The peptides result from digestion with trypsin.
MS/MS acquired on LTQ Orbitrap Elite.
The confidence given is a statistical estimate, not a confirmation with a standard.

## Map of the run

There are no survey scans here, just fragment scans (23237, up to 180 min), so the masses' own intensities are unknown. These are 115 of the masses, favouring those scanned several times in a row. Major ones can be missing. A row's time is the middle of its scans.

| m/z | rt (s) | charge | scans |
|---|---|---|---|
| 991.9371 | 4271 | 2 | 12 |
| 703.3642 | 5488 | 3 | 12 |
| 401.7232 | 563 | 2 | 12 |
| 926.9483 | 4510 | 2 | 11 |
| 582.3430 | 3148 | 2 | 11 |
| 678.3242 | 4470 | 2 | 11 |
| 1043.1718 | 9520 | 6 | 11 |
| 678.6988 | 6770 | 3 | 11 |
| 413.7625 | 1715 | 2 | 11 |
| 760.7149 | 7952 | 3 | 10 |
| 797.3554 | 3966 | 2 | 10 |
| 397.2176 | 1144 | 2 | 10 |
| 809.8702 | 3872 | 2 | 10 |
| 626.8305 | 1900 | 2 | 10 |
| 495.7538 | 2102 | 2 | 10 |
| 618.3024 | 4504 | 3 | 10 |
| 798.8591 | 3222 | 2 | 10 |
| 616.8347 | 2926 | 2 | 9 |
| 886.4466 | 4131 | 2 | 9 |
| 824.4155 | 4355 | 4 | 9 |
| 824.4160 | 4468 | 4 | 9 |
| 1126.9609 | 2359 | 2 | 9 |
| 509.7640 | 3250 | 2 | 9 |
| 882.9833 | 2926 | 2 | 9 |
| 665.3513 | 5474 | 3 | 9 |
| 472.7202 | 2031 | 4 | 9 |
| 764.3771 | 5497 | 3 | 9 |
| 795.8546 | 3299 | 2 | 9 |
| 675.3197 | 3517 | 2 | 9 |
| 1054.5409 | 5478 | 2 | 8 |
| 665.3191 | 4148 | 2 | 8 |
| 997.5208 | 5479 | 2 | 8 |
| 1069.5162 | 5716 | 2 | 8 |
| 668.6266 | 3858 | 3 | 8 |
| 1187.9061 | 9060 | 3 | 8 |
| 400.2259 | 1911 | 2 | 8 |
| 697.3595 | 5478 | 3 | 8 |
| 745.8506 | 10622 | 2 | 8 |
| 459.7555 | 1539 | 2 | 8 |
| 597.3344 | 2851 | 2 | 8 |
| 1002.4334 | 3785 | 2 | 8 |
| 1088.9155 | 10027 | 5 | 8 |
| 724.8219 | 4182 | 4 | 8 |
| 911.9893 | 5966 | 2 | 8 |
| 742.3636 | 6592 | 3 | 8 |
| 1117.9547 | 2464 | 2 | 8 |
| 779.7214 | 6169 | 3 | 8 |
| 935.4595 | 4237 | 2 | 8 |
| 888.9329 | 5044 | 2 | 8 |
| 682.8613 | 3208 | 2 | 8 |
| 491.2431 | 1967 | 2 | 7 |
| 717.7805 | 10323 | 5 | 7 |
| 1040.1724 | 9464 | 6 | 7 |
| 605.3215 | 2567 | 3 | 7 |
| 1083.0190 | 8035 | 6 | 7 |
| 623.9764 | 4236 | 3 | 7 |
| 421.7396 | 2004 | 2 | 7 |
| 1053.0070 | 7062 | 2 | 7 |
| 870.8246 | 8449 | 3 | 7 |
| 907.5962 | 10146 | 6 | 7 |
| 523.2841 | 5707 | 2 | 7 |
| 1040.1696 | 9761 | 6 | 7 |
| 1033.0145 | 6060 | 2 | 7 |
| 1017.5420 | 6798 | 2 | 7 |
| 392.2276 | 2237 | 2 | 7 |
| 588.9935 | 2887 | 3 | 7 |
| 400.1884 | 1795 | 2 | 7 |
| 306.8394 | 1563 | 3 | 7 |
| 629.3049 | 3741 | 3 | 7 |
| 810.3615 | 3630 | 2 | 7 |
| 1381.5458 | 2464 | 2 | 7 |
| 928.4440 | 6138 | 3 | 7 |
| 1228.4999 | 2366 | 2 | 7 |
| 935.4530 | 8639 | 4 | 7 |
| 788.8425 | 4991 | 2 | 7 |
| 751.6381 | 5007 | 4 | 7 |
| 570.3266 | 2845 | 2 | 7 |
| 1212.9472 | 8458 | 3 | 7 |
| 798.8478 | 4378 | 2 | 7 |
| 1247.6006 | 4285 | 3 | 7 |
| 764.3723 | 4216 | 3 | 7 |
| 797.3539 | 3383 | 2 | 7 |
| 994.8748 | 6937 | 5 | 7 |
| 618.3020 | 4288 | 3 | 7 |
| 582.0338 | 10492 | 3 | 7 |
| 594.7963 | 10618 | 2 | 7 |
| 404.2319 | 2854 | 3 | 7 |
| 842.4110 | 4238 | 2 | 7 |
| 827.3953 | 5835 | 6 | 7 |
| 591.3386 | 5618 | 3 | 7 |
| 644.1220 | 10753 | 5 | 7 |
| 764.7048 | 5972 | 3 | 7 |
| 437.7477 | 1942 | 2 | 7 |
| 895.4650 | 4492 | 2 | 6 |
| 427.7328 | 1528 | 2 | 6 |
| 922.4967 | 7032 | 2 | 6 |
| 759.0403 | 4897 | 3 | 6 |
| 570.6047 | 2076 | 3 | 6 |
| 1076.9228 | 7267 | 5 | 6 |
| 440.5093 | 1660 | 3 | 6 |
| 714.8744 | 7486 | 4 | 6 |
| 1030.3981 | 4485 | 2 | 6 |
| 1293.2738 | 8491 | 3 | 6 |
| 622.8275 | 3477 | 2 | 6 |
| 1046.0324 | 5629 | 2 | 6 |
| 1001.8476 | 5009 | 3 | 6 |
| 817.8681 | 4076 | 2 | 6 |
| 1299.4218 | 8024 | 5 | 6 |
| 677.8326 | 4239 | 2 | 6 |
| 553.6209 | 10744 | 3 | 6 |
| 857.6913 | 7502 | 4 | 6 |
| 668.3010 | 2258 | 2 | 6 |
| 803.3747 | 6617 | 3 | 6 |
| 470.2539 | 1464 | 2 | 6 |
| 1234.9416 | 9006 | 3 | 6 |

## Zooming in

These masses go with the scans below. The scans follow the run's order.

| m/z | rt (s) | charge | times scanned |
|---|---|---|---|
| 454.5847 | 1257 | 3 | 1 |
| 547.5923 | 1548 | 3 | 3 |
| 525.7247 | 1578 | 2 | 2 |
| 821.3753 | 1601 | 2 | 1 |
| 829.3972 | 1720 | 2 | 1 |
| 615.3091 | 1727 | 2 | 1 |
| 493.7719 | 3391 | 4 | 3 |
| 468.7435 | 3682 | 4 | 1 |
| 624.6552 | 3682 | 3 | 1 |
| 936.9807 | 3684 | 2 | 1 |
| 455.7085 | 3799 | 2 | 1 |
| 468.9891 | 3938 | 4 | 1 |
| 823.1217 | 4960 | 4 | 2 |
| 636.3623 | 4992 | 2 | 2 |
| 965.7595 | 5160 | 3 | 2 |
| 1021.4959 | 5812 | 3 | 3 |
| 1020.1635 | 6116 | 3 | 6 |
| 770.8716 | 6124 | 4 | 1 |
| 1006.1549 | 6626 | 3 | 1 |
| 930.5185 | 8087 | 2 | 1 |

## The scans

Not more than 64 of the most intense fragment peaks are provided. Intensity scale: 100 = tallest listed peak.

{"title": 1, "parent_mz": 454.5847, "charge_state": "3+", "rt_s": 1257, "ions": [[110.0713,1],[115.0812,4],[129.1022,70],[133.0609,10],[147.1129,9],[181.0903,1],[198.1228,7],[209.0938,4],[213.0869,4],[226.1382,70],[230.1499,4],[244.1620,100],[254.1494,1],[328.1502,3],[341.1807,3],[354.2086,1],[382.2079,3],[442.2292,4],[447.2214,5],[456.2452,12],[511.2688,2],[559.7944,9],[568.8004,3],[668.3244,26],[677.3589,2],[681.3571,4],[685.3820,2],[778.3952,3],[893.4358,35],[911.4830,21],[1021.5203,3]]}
Putative IDs:
1. PKPQPETKPDPK, probability 99%
What each peak is:
y1-H2O	129.10
y1	147.11
int PD	213.09
b4 2+	226.14
int TK	230.15
y2	244.16
int PET	328.15
y3-H2O	341.18
int TKPD	442.23
y4	456.25
y9-H2O 2+	511.27
b10 2+	559.79
y10 2+	568.80
int PETKPD	668.32
b6	677.36
int PQPETK	681.36
y6	685.38
y8	911.48
y9-H2O	1021.52

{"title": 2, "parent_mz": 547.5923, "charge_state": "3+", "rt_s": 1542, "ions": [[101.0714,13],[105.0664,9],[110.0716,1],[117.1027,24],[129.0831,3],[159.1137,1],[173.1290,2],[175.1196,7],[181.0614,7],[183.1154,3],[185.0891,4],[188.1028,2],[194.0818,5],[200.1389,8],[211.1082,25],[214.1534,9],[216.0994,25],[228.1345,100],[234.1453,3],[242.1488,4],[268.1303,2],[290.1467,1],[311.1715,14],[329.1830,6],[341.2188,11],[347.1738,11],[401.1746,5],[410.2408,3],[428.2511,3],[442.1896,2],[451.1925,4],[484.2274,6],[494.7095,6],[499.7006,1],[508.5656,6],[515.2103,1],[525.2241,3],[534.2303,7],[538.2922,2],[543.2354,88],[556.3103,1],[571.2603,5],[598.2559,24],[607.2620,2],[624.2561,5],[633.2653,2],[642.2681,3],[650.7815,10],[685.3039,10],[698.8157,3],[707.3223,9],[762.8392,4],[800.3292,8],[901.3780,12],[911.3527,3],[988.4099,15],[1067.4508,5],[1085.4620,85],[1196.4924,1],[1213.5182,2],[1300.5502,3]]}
Putative IDs:
1. VQISQPSTDNSHGDR, probability 99%
What each peak is:
Q immonium	101.07
H immonium	110.07
y1	175.12
int SQ-CO	188.10
a2	200.14
b2-NH3	211.11
int QI-CO	214.15
int SQ	216.10
b2	228.13
int QI	242.15
y2	290.15
int QIS-H2O	311.17
int QIS	329.18
b3	341.22
b4-H2O	410.24
b4	428.25
y8-H2O 2+	442.19
y8 2+	451.19
y4	484.23
y9 2+	494.71
int PSTDN	515.21
y10-H2O 2+	534.23
y10 2+	543.24
b5	556.31
y5	571.26
y11-H2O 2+	598.26
y11 2+	607.26
y12-NH3 2+	642.27
y12 2+	650.78
y6	685.30
y13-NH3 2+	698.82
y13 2+	707.32
y14-NH3 2+	762.84
y7	800.33
y8	901.38
y9	988.41
y10-H2O	1067.45
y10	1085.46
y11-NH3	1196.49
y11	1213.52
y12	1300.55

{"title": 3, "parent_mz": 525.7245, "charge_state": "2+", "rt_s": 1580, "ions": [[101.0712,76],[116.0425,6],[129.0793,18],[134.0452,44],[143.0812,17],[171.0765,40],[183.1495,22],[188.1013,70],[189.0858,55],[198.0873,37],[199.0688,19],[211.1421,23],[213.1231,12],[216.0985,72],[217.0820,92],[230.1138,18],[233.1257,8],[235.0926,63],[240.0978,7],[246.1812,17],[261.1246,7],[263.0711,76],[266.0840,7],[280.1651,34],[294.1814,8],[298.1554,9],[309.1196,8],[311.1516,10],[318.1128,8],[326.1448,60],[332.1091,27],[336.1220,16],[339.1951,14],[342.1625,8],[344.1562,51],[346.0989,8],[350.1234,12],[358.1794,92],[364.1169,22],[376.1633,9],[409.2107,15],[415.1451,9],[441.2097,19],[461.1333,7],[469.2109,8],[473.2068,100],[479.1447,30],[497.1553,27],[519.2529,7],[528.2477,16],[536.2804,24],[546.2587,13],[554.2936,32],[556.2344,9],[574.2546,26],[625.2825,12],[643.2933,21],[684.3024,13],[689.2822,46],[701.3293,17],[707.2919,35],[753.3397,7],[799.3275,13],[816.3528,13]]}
Putative IDs:
1. NTQPIM[+15.9949]DTD, probability 99%
What each peak is:
Q immonium	101.07
y1	134.05
int PI-CO	183.15
a2	188.10
b2-H2O	198.09
b2-NH3	199.07
int PI	211.14
b2	216.10
y2-H2O	217.08
int TQ	230.11
y2	235.09
int IM[+15.9949]	261.12
int M[+15.9949]D	263.07
b3-H2O	326.14
y3-H2O	332.11
b3	344.16
y3	350.12
int PIM[+15.9949]	358.18
int M[+15.9949]DT	364.12
b4	441.21
int PIM[+15.9949]D	473.21
y4-H2O	479.14
y4	497.16
b5-H2O	536.28
b5	554.29
int PIM[+15.9949]DT	574.25
y6-CH4SO	643.29
b6-NH3	684.30
y6-H2O	689.28
b6	701.33
y6	707.29
b7-NH3	799.33
b7	816.35

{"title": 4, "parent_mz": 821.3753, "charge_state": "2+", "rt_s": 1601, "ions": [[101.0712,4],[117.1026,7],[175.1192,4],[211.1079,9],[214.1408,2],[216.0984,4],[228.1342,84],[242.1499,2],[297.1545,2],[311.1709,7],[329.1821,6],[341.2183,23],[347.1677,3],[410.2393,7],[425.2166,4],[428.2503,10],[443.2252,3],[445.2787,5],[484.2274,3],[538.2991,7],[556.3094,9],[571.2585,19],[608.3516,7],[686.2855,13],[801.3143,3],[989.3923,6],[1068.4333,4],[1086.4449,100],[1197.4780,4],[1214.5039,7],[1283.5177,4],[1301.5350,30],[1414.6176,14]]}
Against scan 2, the neutral mass is about 0.98 Da heavier. The peaks in common include that scan's b2, b3, b4, b5, y1, y4 and y5. Shifted by that mass: that scan's y6 to 686.29, y7 to 801.31, y9 to 989.39, y10 to 1086.44, y11 to 1214.50.
Putative IDs:
1. VQISQPSTDN[+0.9840]SHGDR, probability 99%
What each peak is:
Q immonium	101.07
y1	175.12
b2-NH3	211.11
int SQ	216.10
b2	228.13
int QI	242.15
int QIS-H2O	311.17
int QIS	329.18
b3	341.22
y3	347.17
b4-H2O	410.24
b4	428.25
y4	484.23
b5-H2O	538.30
b5	556.31
y5	571.26
y6	686.29
y7	801.31
y9	989.39
y10-H2O	1068.43
y10	1086.44
y11-NH3	1197.48
y11	1214.50
y12-H2O	1283.52
y12	1301.54
y13	1414.62

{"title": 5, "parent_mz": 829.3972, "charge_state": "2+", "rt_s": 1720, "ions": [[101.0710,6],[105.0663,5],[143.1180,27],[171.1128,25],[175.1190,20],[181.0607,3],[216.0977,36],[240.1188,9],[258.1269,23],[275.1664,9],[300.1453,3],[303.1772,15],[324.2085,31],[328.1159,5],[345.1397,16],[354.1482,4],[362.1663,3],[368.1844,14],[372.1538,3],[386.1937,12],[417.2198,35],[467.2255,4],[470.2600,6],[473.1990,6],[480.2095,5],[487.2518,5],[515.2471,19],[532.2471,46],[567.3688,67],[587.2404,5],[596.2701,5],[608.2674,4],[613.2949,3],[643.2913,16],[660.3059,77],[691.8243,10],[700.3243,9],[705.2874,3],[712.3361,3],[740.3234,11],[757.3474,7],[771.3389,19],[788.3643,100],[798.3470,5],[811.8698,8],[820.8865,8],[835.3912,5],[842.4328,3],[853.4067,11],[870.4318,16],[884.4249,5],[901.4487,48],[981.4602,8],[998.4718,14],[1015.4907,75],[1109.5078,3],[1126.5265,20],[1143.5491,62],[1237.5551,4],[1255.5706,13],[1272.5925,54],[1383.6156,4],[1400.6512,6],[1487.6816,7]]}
Putative IDs:
1. GLSQEQNLQQDNQR, probability 99%
What each peak is:
Q immonium	101.07
a2	143.12
b2	171.11
y1	175.12
int SQ	216.10
y2	303.18
int SQE	345.14
int EQN	372.15
y3	417.22
int SQEQ	473.20
a5	487.25
b5	515.25
y4	532.25
y5	660.31
y11-H2O 2+	691.82
b7-NH3	740.32
b7	757.35
y6-NH3	771.34
y6	788.36
prec-NH3 2+	820.89
a8	842.43
b8-NH3	853.41
b8	870.43
y7-NH3	884.42
y7	901.45
b9-NH3	981.46
y8	1015.49
y9	1143.55
y10-NH3	1255.57
y10	1272.59
y11-NH3	1383.62
y11	1400.65
y12	1487.68

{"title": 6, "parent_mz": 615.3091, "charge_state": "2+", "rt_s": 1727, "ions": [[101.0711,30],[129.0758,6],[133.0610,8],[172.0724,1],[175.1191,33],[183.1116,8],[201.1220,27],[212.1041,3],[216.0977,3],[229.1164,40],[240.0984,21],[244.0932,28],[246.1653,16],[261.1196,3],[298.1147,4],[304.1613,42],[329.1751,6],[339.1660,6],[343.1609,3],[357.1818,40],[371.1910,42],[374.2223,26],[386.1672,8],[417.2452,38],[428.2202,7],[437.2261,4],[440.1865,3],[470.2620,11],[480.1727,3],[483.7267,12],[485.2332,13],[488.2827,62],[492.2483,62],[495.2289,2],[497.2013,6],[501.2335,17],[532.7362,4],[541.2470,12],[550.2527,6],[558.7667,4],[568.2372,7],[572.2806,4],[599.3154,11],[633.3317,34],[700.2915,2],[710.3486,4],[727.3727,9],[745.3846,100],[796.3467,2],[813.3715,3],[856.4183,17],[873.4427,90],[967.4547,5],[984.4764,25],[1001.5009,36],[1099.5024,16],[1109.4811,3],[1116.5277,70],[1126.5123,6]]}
Putative IDs:
1. IDQQEQALER, probability 99%
What each peak is:
Q immonium	101.07
y1	175.12
a2	201.12
int DQ-CO	216.10
b2	229.12
int DQ	244.09
y2	304.16
b3-H2O	339.17
int QQE	386.17
y3	417.25
y7-H2O 2+	428.22
y7 2+	437.23
b4	485.23
y4	488.28
y8-H2O 2+	492.25
y9-NH3 2+	550.25
y9 2+	558.77
y5-NH3	599.32
y6-H2O	727.37
y6	745.38
b7-NH3	796.35
b7	813.37
y7-NH3	856.42
y7	873.44
y8-NH3	984.48
y8	1001.50
y9-NH3	1099.50
y9	1116.53

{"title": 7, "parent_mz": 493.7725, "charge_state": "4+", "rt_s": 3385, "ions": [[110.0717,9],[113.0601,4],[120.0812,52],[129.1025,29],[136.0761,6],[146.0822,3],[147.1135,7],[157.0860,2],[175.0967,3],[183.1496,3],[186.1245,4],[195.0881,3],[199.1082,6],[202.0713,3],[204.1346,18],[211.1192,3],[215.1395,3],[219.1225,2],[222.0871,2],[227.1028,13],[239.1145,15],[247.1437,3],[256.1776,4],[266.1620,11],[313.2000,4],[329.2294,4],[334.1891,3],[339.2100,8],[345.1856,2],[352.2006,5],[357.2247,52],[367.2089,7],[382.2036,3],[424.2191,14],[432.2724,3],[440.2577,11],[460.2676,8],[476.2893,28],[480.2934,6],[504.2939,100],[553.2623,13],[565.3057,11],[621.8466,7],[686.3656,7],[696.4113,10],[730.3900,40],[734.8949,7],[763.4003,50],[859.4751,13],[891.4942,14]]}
Putative IDs:
1. RVTFPEITHKPIEGYGK, probability 99%
What each peak is:
H immonium	110.07
F immonium	120.08
y1-H2O	129.10
Y immonium	136.08
y1	147.11
y2-H2O	186.12
int PE-CO	199.11
y2	204.13
int TH-CO	211.12
int IT	215.14
int PE	227.10
int TH	239.11
b2	256.18
int HK	266.16
a3	329.23
int ITH-H2O	334.19
int ITH	352.20
b3	357.22
int THK	367.21
y7 2+	382.20
y4	424.22
int ITHK	480.29
b4	504.29
y5	553.26
y10 2+	565.31
y11 2+	621.85
y12 2+	686.37
b6	730.39
y13 2+	734.89
y7	763.40
y8	891.49

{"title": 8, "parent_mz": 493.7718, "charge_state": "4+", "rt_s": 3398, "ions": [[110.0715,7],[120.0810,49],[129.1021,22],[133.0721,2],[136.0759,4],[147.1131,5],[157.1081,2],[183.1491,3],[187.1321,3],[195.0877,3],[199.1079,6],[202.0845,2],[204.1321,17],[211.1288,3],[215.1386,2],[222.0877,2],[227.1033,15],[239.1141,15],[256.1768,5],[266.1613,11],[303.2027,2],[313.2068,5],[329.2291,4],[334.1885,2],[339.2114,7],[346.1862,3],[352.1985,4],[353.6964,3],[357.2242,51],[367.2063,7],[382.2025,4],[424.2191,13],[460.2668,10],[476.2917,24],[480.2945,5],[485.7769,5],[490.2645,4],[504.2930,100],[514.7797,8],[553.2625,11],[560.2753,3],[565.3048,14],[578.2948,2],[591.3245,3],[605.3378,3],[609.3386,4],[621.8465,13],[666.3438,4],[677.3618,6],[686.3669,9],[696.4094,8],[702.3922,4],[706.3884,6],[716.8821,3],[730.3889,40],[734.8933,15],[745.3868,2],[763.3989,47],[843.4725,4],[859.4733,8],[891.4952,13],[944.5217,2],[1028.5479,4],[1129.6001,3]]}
The same precursor as scan 7 and at about the same time. Recurring here: scan 7's y5, y7, y7 2+, y8, y10 2+, y11 2+, y12 2+ and y13 2+.
Putative IDs:
1. RVTFPEITHKPIEGYGK, probability 99%
What each peak is:
H immonium	110.07
b2-NH3 2+	120.08
y1-H2O	129.10
Y immonium	136.08
y1	147.11
int PE-CO	199.11
y2	204.13
int IT	215.14
int PE	227.10
int TH	239.11
b2	256.18
int HK	266.16
a3	329.23
int ITH-H2O	334.19
b3-H2O	339.21
int ITH	352.20
b3	357.22
int THK	367.21
y7 2+	382.20
y4	424.22
int ITHK	480.29
y13 3+	490.26
b4	504.29
y9 2+	514.78
y5	553.26
int PIEGY	560.28
y10 2+	565.30
int PEITH	578.29
b10 2+	605.34
y11 2+	621.85
y6	666.34
y12-H2O 2+	677.36
y12 2+	686.37
a6	702.39
int PEITHK	706.39
b6	730.39
y13 2+	734.89
y7-H2O	745.39
y7	763.40
b7	843.47
y8	891.50
b8	944.52
y9	1028.55
y10	1129.60

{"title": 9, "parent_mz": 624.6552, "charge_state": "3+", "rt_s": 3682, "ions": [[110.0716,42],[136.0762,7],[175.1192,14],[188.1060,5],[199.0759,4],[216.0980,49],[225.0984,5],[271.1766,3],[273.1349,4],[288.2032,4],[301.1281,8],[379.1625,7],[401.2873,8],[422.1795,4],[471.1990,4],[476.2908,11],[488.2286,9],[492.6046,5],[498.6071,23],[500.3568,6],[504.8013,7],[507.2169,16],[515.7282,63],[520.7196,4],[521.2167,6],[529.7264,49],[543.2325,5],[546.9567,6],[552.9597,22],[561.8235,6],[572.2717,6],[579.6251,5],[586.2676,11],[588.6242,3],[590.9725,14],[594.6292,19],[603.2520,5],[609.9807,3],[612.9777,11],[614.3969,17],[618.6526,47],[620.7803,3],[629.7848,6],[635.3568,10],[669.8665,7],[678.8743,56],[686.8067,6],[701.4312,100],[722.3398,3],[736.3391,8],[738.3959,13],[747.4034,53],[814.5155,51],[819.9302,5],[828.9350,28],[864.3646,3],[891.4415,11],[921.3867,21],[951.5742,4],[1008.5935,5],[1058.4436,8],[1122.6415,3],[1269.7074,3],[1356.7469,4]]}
Putative IDs:
1. TNYHSFNGHISNVILR, probability 99%
What each peak is:
H immonium	110.07
Y immonium	136.08
y1	175.12
a2	188.11
b2	216.10
int HS	225.10
y2-NH3	271.18
int YH-CO	273.13
y2	288.20
int YH	301.13
b3	379.16
y3	401.29
y8 2+	476.29
y13 3+	498.61
y4	500.36
y9 2+	504.80
b9-H2O 2+	520.72
b9-NH3 2+	521.22
b9 2+	529.73
y14 3+	552.96
y10 2+	561.82
b10 2+	586.27
y15 3+	590.97
b5	603.25
y5	614.40
prec-H2O 3+	618.65
b11-H2O 2+	620.78
b11 2+	629.78
y11 2+	635.36
y12-H2O 2+	669.87
y12 2+	678.87
b12 2+	686.81
y6	701.43
b13 2+	736.34
y13-H2O 2+	738.40
y13 2+	747.40
y7	814.52
y14-H2O 2+	819.93
y14 2+	828.94
b7	864.36
b8	921.39
y8	951.57
y9	1008.59
b9	1058.44
y10	1122.64
y11	1269.71
y12	1356.75

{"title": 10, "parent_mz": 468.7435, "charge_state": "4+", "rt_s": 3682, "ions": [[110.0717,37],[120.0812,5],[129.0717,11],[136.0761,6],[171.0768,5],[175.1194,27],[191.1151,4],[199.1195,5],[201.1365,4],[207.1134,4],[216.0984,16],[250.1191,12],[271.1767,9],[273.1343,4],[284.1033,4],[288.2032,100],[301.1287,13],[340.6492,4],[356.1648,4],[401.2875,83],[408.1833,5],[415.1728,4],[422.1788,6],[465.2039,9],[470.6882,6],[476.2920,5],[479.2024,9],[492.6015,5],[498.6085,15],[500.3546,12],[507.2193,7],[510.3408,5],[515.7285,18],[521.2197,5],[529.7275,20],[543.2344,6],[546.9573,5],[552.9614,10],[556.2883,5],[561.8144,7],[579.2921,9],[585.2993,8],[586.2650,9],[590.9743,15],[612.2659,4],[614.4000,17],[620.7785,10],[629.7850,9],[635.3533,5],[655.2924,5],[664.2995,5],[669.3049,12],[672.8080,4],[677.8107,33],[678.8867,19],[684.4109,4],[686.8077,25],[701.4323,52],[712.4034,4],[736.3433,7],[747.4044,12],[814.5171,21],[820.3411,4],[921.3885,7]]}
Same neutral mass as scan 9, at another charge and at about the same time. Recurring here: scan 9's y6, y7, y8 2+, y11 2+, y13 2+, y13 3+, y14 3+ and y15 3+.
Putative IDs:
1. TNYHSFNGHISNVILR, probability 99%
What each peak is:
H immonium	110.07
F immonium	120.08
Y immonium	136.08
y1	175.12
b2	216.10
y2-NH3	271.18
int YH-CO	273.13
y2	288.20
int YH	301.13
y3	401.29
int NYH	415.17
y8 2+	476.29
y13 3+	498.61
y4	500.35
b9 2+	529.73
y14 3+	552.96
b10 2+	586.27
y15 3+	590.97
y5	614.40
b11-H2O 2+	620.78
b11 2+	629.79
y11 2+	635.35
y6-NH3	684.41
b12 2+	686.81
y6	701.43
b13 2+	736.34
y13 2+	747.40
y7	814.52
b8	921.39

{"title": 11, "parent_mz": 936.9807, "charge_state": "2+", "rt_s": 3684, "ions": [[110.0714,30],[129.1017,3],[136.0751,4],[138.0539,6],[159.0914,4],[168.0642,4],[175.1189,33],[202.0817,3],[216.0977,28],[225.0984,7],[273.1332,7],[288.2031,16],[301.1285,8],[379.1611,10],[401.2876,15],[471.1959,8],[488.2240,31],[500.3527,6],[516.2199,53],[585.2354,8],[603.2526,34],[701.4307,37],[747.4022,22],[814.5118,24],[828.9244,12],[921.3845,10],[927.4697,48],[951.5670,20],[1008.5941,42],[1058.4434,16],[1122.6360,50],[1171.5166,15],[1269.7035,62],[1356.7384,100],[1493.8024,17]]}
Putative IDs:
1. TNYHSFNGHISNVILR isolated at M+1, probability 99%
What each peak is:
H immonium	110.07
Y immonium	136.08
y1	175.12
int SN	202.08
b2	216.10
int HS	225.10
int YH-CO	273.13
y2	288.20
int YH	301.13
b3	379.16
y3	401.29
a4	488.22
y4	500.35
b4	516.22
b5-H2O	585.24
b5	603.25
y6	701.43
y13 2+	747.40
y7	814.51
b8	921.38
prec-H2O 2+	927.47
y8	951.57
y9	1008.59
b9	1058.44
y10	1122.64
b10	1171.52
y11	1269.70
y12	1356.74
y13	1493.80

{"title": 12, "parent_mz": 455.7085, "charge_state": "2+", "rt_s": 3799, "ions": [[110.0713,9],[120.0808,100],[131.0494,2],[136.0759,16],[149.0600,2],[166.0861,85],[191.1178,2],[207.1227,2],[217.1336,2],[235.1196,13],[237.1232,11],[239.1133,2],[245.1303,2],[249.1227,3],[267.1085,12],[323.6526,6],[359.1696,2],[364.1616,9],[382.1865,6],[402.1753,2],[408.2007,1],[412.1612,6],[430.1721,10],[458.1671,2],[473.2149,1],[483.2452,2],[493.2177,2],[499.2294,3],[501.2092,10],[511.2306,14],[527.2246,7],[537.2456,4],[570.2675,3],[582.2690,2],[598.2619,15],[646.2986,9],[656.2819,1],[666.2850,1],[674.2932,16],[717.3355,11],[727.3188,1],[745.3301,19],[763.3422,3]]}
Putative IDs:
1. FPHEYAF, probability 99%
What each peak is:
H immonium	110.07
F immonium	120.08
Y immonium	136.08
y1	166.09
int PH-CO	207.12
a2	217.13
int PH	235.12
y2	237.12
int HE-CO	239.11
b2	245.13
int HE	267.11
b6-H2O 2+	364.16
b3	382.19
int HEY-H2O	412.16
int HEY	430.17
b4-H2O	493.22
int HEYA	501.21
b4	511.23
int PHEY	527.22
int PHEYA	598.26
a5	646.30
b5-H2O	656.28
y5	666.29
b5	674.29
a6	717.34
b6-H2O	727.32
b6	745.33
y6	763.34

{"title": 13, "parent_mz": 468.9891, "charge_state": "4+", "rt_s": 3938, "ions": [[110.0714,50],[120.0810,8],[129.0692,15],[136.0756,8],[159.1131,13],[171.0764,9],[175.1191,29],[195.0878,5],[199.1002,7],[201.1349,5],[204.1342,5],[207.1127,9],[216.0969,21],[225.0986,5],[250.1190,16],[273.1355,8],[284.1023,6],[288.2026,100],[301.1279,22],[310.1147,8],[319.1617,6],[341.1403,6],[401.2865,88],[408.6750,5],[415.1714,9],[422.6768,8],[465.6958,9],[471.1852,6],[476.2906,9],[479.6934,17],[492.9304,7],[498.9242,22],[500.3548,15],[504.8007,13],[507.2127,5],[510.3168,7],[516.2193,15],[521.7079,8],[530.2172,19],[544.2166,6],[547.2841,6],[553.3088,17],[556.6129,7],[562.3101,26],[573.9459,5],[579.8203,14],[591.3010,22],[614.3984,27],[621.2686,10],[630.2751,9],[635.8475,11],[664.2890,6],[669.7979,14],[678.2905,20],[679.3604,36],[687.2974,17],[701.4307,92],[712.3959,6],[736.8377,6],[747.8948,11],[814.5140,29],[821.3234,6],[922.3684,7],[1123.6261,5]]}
Against scan 10, the neutral mass is about 0.98 Da heavier. The peaks in common include scan 10's y1, y2, y3, y4, y5, y6, y7 and y8 2+. Moved by the same mass, divided by the ion's charge: that scan's b8 to 922.37, b9 2+ to 530.22, b11 2+ to 630.28, b12 2+ to 687.30, b13 2+ to 736.84.
Putative IDs:
1. TNYHSFN[+0.9840]GHISNVILR, probability 99%
What each peak is:
H immonium	110.07
F immonium	120.08
Y immonium	136.08
y1	175.12
int GH	195.09
b2	216.10
int HS	225.10
int YH-CO	273.14
y2	288.20
int YH	301.13
int N[+0.9840]GH	310.11
y3	401.29
int NYH	415.17
y8 2+	476.29
y4	500.35
y9 2+	504.80
b4	516.22
b9-NH3 2+	521.71
b9 2+	530.22
y10-H2O 2+	553.31
y10 2+	562.31
y15 3+	591.30
y5	614.40
b11-H2O 2+	621.27
b11 2+	630.28
y11 2+	635.85
b12-H2O 2+	678.29
y12 2+	679.36
b12 2+	687.30
y6	701.43
b13 2+	736.84
y13 2+	747.89
y7	814.51
b8	922.37
y10	1123.63

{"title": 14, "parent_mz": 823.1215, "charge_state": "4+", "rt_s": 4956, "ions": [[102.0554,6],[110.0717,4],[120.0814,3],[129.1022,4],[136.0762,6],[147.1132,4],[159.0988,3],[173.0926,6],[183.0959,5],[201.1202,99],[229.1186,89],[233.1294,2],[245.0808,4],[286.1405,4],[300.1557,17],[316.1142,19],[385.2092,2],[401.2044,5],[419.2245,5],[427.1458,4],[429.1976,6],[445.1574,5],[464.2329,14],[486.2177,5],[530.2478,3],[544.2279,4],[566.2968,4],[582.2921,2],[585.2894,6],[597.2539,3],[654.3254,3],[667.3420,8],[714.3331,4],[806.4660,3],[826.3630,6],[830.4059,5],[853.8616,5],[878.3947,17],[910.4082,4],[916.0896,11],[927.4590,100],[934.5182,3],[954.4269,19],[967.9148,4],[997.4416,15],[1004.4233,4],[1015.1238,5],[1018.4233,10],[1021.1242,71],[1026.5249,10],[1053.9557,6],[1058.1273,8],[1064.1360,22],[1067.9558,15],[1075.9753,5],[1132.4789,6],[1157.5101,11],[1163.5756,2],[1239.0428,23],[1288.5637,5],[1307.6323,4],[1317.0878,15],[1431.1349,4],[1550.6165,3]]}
Putative IDs:
1. VEAEDLGVYYC[+45.9877]WQGTHFPGRSVEAPSW[+31.9898]K, probability 20%
2. VEAEDLGVYYC[+45.9877]W[+31.9898]QGTHFPGRSVEAPSWK, probability 15%
What each peak is, taking the likeliest candidate:
E immonium	102.06
H immonium	110.07
F immonium	120.08
y1-H2O	129.10
Y immonium	136.08
y1	147.11
y2 2+	183.10
a2	201.12
b2	229.12
int DLG	286.14
b3	300.16
int AED	316.11
int DLGV	385.21
a4	401.20
b4	429.20
int EAED	445.16
b5	544.23
b7	714.33
y20 3+	826.36
y7-H2O	830.41
y22 3+	878.39
y23 3+	916.09
y24 3+	954.43
y25 3+	997.44
y26 3+	1021.12
y27 3+	1064.14
y18 2+	1075.98
y19 2+	1157.51
y20 2+	1239.04
y21 2+	1288.56
y22 2+	1317.09
y24 2+	1431.13

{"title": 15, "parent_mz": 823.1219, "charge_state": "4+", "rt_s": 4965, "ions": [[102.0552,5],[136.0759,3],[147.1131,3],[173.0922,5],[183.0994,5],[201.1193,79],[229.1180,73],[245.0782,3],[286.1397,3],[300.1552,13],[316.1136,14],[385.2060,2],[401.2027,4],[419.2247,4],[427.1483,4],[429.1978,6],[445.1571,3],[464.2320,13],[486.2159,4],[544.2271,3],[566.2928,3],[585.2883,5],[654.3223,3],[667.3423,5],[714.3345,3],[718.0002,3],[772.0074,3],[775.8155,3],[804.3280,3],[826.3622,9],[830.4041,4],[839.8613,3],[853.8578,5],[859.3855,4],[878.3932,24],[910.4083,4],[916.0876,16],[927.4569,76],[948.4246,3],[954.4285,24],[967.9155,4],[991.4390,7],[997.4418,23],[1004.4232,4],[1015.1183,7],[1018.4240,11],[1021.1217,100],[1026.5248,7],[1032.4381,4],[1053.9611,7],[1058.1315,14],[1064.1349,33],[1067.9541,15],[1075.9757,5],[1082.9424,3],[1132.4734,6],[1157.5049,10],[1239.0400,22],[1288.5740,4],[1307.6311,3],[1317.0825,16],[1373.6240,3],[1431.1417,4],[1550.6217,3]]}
Putative IDs:
1. VEAEDLGVYYC[+45.9877]WQGTHFPGRSVEAPSW[+31.9898]K, probability 20%
2. VEAEDLGVYYC[+45.9877]W[+31.9898]QGTHFPGRSVEAPSWK, probability 10%
What each peak is, taking the likeliest candidate:
E immonium	102.06
Y immonium	136.08
y1	147.11
b2	229.12
int ED	245.08
int DLG	286.14
b3	300.16
int AED	316.11
int DLGV	385.21
a4	401.20
b4	429.20
int EAED	445.16
b5	544.23
b7	714.33
y19 3+	772.01
y20 3+	826.36
y7-H2O	830.40
y21 3+	859.39
y22 3+	878.39
y23 3+	916.09
y24 3+	954.43
y25 3+	997.44
y26 3+	1021.12
y27 3+	1064.13
y18 2+	1075.98
y19 2+	1157.50
y20 2+	1239.04
y21 2+	1288.57
y22 2+	1317.08
y23 2+	1373.62
y24 2+	1431.14

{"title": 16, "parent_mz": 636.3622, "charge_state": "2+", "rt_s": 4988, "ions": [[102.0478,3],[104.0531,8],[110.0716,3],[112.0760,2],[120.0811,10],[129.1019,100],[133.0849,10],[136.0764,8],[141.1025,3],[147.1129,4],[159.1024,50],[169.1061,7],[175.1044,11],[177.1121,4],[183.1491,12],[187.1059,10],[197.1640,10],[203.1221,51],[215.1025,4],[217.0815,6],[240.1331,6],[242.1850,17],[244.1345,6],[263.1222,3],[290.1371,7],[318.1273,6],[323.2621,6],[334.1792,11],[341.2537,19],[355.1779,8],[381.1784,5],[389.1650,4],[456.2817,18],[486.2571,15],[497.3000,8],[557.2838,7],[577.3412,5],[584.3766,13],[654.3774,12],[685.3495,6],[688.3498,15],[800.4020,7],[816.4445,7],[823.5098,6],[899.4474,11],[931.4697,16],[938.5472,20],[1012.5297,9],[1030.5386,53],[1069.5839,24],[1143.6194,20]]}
Putative IDs:
1. KLVDKPAWMAL, probability 50%
2. KIVDKPAWMAL, probability 50%
What each peak is, taking the likeliest candidate:
M immonium	104.05
b2	242.19
y3	334.18
b3	341.25
int PAW	355.18
int AWM	389.17
b4	456.28
b5	584.38
y6	688.35
y7	816.44
y8	931.47
b8	938.55
y9-H2O	1012.53
y9	1030.54
b9	1069.58
y10	1143.62

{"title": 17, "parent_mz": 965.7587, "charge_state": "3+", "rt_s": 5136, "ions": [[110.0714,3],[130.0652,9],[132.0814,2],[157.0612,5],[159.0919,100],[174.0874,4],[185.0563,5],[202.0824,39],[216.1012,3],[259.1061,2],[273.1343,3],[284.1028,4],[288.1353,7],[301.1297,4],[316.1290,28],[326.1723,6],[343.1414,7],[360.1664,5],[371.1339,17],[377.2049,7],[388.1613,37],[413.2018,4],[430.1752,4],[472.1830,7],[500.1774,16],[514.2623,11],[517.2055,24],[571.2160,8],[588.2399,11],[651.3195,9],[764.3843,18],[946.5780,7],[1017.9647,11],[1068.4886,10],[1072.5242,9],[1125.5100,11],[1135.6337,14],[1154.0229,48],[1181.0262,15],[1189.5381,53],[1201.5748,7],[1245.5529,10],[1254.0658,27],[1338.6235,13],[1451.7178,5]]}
Putative IDs: no peptide assigned

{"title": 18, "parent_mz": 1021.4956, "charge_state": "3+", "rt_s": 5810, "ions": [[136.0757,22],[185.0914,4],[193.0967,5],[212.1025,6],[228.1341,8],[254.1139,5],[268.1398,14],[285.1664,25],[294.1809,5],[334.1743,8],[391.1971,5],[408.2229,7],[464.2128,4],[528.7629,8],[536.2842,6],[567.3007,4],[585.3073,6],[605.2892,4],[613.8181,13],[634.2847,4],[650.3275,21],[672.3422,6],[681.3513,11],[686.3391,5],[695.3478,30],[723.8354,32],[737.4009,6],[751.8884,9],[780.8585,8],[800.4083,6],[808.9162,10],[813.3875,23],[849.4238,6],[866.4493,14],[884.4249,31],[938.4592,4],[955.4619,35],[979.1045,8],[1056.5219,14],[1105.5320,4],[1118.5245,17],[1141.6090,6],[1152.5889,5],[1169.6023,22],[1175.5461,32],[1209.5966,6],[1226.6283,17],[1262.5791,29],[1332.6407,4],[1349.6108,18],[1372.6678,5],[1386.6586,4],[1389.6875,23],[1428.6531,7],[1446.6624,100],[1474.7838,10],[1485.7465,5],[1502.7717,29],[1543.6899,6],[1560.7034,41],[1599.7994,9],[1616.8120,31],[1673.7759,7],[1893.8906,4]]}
Putative IDs:
1. QRPGQGLEW[+3.9949]IGRIAPGSGSTYYNEM[+15.9949]FK, probability 20%
2. QRPGQGLEW[+3.9949]IGRIAP[+15.9949]GSGSTYYNEMFK, probability 20%
What each peak is, taking the likeliest candidate:
Y immonium	136.08
b2-NH3	268.14
b2	285.17
y2	294.18
b9 2+	528.76
b5	567.30
b10 2+	585.31
b11 2+	613.82
b7	737.40
b8-NH3	849.42
b8	866.45
b9	1056.52
a10	1141.61
b10-NH3	1152.59
b10	1169.60
b11-NH3	1209.60
b11	1226.63
y17	1893.89

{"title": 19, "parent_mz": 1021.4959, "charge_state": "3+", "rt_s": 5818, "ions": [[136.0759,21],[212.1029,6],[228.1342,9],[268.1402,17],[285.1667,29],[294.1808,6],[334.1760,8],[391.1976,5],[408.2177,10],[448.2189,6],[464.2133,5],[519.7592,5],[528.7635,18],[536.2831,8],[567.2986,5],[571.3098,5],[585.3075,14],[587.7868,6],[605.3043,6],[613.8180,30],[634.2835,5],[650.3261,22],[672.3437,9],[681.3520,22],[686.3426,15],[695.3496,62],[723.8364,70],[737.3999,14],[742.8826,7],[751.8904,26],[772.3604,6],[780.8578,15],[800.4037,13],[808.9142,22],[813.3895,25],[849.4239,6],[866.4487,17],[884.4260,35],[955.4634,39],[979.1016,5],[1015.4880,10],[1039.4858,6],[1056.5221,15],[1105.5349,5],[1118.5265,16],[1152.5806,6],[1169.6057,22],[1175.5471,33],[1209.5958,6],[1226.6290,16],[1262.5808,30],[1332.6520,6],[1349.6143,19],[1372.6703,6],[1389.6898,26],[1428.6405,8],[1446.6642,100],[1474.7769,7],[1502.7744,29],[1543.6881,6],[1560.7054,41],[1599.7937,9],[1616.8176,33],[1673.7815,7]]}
Putative IDs:
1. QRPGQGLEW[+3.9949]IGRIAPGSGSTYYNEM[+15.9949]FK, probability 20%
2. QRPGQGLEW[+3.9949]IGRIAP[+15.9949]GSGSTYYNEMFK, probability 15%
What each peak is, taking the likeliest candidate:
Y immonium	136.08
b2-NH3	268.14
b2	285.17
y2	294.18
b9-H2O 2+	519.76
b9 2+	528.76
b5	567.30
b10 2+	585.31
b11-NH3 2+	605.30
b11 2+	613.82
b7	737.40
b8-NH3	849.42
b8	866.45
prec-H2O 3+	1015.49
b9-NH3	1039.49
b9	1056.52
b10-NH3	1152.58
b10	1169.61
b11-NH3	1209.60
b11	1226.63

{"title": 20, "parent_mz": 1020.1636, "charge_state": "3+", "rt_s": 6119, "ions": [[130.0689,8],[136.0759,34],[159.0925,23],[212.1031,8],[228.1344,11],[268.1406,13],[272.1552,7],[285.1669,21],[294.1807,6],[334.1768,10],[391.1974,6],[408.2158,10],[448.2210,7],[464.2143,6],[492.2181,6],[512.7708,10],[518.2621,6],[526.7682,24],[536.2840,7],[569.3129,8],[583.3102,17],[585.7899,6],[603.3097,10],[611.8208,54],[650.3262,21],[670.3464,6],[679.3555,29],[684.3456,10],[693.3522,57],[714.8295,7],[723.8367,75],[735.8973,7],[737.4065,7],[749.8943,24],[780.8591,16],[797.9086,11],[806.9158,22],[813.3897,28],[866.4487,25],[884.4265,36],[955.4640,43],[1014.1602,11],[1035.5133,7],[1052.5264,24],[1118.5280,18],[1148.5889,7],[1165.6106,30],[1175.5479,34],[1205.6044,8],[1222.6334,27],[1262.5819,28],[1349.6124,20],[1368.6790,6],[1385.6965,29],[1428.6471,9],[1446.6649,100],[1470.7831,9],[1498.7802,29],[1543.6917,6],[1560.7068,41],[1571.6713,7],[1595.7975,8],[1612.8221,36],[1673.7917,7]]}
Putative IDs:
1. QRPGQGLEWIGRIAPGSGSTYYNEM[+15.9949]FK, probability 20%
2. QRPGQGLEWIGRIAP[+15.9949]GSGSTYYNEMFK, probability 15%
What each peak is, taking the likeliest candidate:
Y immonium	136.08
W immonium	159.09
b2-NH3	268.14
b2	285.17
y2	294.18
b9 2+	526.77
b10 2+	583.31
b11-NH3 2+	603.31
b11 2+	611.82
b7	737.41
b8	866.45
prec-H2O 3+	1014.16
b9	1052.53
b10-NH3	1148.59
b10	1165.61
b11-NH3	1205.60
b11	1222.63

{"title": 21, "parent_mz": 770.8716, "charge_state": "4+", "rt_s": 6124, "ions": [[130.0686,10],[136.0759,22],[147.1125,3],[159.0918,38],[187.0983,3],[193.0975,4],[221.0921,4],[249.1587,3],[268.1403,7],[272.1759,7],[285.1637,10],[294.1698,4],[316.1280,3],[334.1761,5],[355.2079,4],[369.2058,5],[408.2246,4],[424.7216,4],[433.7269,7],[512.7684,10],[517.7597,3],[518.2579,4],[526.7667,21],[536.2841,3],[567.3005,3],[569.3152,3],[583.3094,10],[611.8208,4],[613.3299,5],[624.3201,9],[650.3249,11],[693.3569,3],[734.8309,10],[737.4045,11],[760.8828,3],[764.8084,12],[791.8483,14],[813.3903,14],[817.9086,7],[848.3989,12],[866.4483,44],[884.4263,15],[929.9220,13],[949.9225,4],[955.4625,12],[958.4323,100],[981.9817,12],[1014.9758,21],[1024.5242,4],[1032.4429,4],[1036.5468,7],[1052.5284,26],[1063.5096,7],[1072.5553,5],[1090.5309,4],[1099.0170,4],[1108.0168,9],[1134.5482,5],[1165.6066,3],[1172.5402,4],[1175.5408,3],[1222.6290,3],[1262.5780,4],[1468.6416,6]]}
Putative IDs:
1. QRPGQGLEWIGRIAPGSGSTYYNEM[+15.9949]FK plus a sodium ion in place of a proton (+21.982 Da), site not determined, probability 25%
2. QRPGQGLEWIGRIAP[+15.9949]GSGSTYYNEMFK, carrying a sodium ion in place of a proton (+21.982 Da) at an undetermined site, probability 15%
What each peak is, taking the likeliest candidate:
Y immonium	136.08
y1	147.11
W immonium	159.09
b2-NH3	268.14
b2	285.16
int EW	316.13
b7 2+	369.21
b8-H2O 2+	424.72
b8 2+	433.73
b9-H2O 2+	517.76
b9-NH3 2+	518.26
b9 2+	526.77
b5	567.30
b10 2+	583.31
b11 2+	611.82
b6	624.32
b7	737.40
b8	866.45
y16 2+	929.92
y17-NH3 2+	949.92
y17 2+	958.43
y18 2+	1014.98
a9	1024.52
b9	1052.53
y19-H2O 2+	1099.02
y19 2+	1108.02
b10	1165.61
y20 2+	1172.54
b11	1222.63

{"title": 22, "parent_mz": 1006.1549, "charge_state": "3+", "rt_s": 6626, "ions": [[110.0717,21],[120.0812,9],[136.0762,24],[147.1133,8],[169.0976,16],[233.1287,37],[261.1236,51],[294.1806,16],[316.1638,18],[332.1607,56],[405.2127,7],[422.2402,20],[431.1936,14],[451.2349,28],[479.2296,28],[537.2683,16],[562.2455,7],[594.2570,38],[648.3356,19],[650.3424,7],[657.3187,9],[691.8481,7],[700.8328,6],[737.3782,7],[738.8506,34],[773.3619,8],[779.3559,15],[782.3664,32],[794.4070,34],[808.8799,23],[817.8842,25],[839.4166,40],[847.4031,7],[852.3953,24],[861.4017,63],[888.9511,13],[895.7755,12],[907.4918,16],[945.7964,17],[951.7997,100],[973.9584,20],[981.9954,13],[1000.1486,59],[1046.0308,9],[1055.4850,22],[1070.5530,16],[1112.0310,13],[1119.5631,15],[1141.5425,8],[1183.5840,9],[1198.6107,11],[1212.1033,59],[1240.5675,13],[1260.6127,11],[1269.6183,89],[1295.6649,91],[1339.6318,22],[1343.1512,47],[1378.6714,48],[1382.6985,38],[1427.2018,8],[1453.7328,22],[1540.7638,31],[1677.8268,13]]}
Putative IDs:
1. YPAFN[+0.9840]GQFQSVVHSASPGAYIGSIDQFK, probability 99%
What each peak is:
H immonium	110.07
F immonium	120.08
Y immonium	136.08
y1	147.11
int PA	169.10
a2	233.13
b2	261.12
y2	294.18
int PAF	316.16
b3	332.16
y3-NH3	405.21
y3	422.24
int PAFN[+0.9840]	431.19
a4	451.23
b4	479.23
y4	537.27
b5	594.26
y12 2+	648.34
y13 2+	691.85
y6	737.38
b13 2+	738.85
b14-H2O 2+	773.36
b14 2+	782.37
y7	794.41
b15-H2O 2+	808.88
b15 2+	817.88
y16 2+	839.42
b16-H2O 2+	852.40
b16 2+	861.40
y17 2+	888.95
y25 3+	895.78
y8	907.49
y27 3+	951.80
b19 2+	973.96
y19 2+	982.00
prec-H2O 3+	1000.15
y20 2+	1046.03
b20 2+	1055.49
y9	1070.55
b21 2+	1112.03
y21 2+	1119.56
y22 2+	1183.58
y11	1198.61
y23 2+	1212.10
b11	1240.57
y24-H2O 2+	1260.61
y24 2+	1269.62
y12	1295.66
b12	1339.63
y25 2+	1343.15
y26 2+	1378.67
y13	1382.70
y27 2+	1427.20
y14	1453.73
y15	1540.76
y16	1677.83

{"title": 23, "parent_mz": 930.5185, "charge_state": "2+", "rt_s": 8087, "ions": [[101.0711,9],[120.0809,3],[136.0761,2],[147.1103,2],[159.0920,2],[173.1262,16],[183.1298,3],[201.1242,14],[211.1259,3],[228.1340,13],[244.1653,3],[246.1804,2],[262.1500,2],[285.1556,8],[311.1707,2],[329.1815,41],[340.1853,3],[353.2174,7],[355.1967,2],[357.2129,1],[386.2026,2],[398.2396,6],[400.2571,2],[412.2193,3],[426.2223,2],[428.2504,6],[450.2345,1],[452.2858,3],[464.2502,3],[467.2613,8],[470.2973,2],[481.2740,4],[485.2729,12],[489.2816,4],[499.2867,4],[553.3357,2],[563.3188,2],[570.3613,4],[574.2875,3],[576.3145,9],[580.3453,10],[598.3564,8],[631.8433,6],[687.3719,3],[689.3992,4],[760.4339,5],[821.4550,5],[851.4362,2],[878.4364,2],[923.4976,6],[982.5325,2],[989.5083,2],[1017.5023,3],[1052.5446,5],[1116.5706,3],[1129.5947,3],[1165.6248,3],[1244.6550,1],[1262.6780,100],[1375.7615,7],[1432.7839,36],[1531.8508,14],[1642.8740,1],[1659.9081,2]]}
Putative IDs:
1. TVQVGLPLEYAISGWVK, probability 99%
What each peak is:
Q immonium	101.07
Y immonium	136.08
y1	147.11
W immonium	159.09
a2	173.13
b2	201.12
int VQ	228.13
y2	246.18
int QVG	285.16
b3-H2O	311.17
b3	329.18
int PLE	340.19
int QVGL	398.24
a4	400.26
b4	428.25
b5-H2O	467.26
b5	485.27
y4	489.28
a6	570.36
int PLEYA	574.29
y5	576.31
b6-H2O	580.35
b6	598.36
y11 2+	631.84
int PLEYAI	687.37
y6	689.40
y7	760.43
y15-H2O 2+	821.46
y8	923.50
y9	1052.54
y10	1165.62
y11	1262.68
y12	1375.76
y13	1432.78
y14	1531.85
y15-NH3	1642.87
y15	1659.91

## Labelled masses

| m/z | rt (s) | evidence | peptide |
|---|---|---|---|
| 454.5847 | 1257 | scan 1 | PKPQPETKPDPK |
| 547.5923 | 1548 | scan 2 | VQISQPSTDNSHGDR |
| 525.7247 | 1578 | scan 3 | NTQPIM[+15.9949]DTD |
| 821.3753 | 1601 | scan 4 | VQISQPSTDN[+0.9840]SHGDR |
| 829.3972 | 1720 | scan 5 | GLSQEQNLQQDNQR |
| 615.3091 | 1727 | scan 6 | IDQQEQALER |
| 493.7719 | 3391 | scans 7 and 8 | RVTFPEITHKPIEGYGK |
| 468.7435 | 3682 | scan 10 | TNYHSFNGHISNVILR |
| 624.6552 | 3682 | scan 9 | TNYHSFNGHISNVILR |
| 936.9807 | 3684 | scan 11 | TNYHSFNGHISNVILR isolated at M+1 |
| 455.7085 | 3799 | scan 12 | FPHEYAF |
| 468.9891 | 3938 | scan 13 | TNYHSFN[+0.9840]GHISNVILR |
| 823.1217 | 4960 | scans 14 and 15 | VEAEDLGVYYC[+45.9877]WQGTHFPGRSVEAPSW[+31.9898]K (only a guess) |
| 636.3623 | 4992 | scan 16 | KLVDKPAWMAL (I or L uncertain) |
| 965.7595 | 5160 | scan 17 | not assigned |
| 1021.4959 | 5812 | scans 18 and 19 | QRPGQGLEW[+3.9949]IGRIAPGSGSTYYNEM[+15.9949]FK (only a guess) |
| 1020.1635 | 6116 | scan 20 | QRPGQGLEWIGRIAPGSGSTYYNEM[+15.9949]FK (only a guess) |
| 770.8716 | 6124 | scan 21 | QRPGQGLEWIGRIAPGSGSTYYNEM[+15.9949]FK with a sodium ion in place of a proton (+21.982 Da); the site is not settled (only a guess) |
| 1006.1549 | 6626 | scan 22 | YPAFN[+0.9840]GQFQSVVHSASPGAYIGSIDQFK |
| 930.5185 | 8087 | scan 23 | TVQVGLPLEYAISGWVK |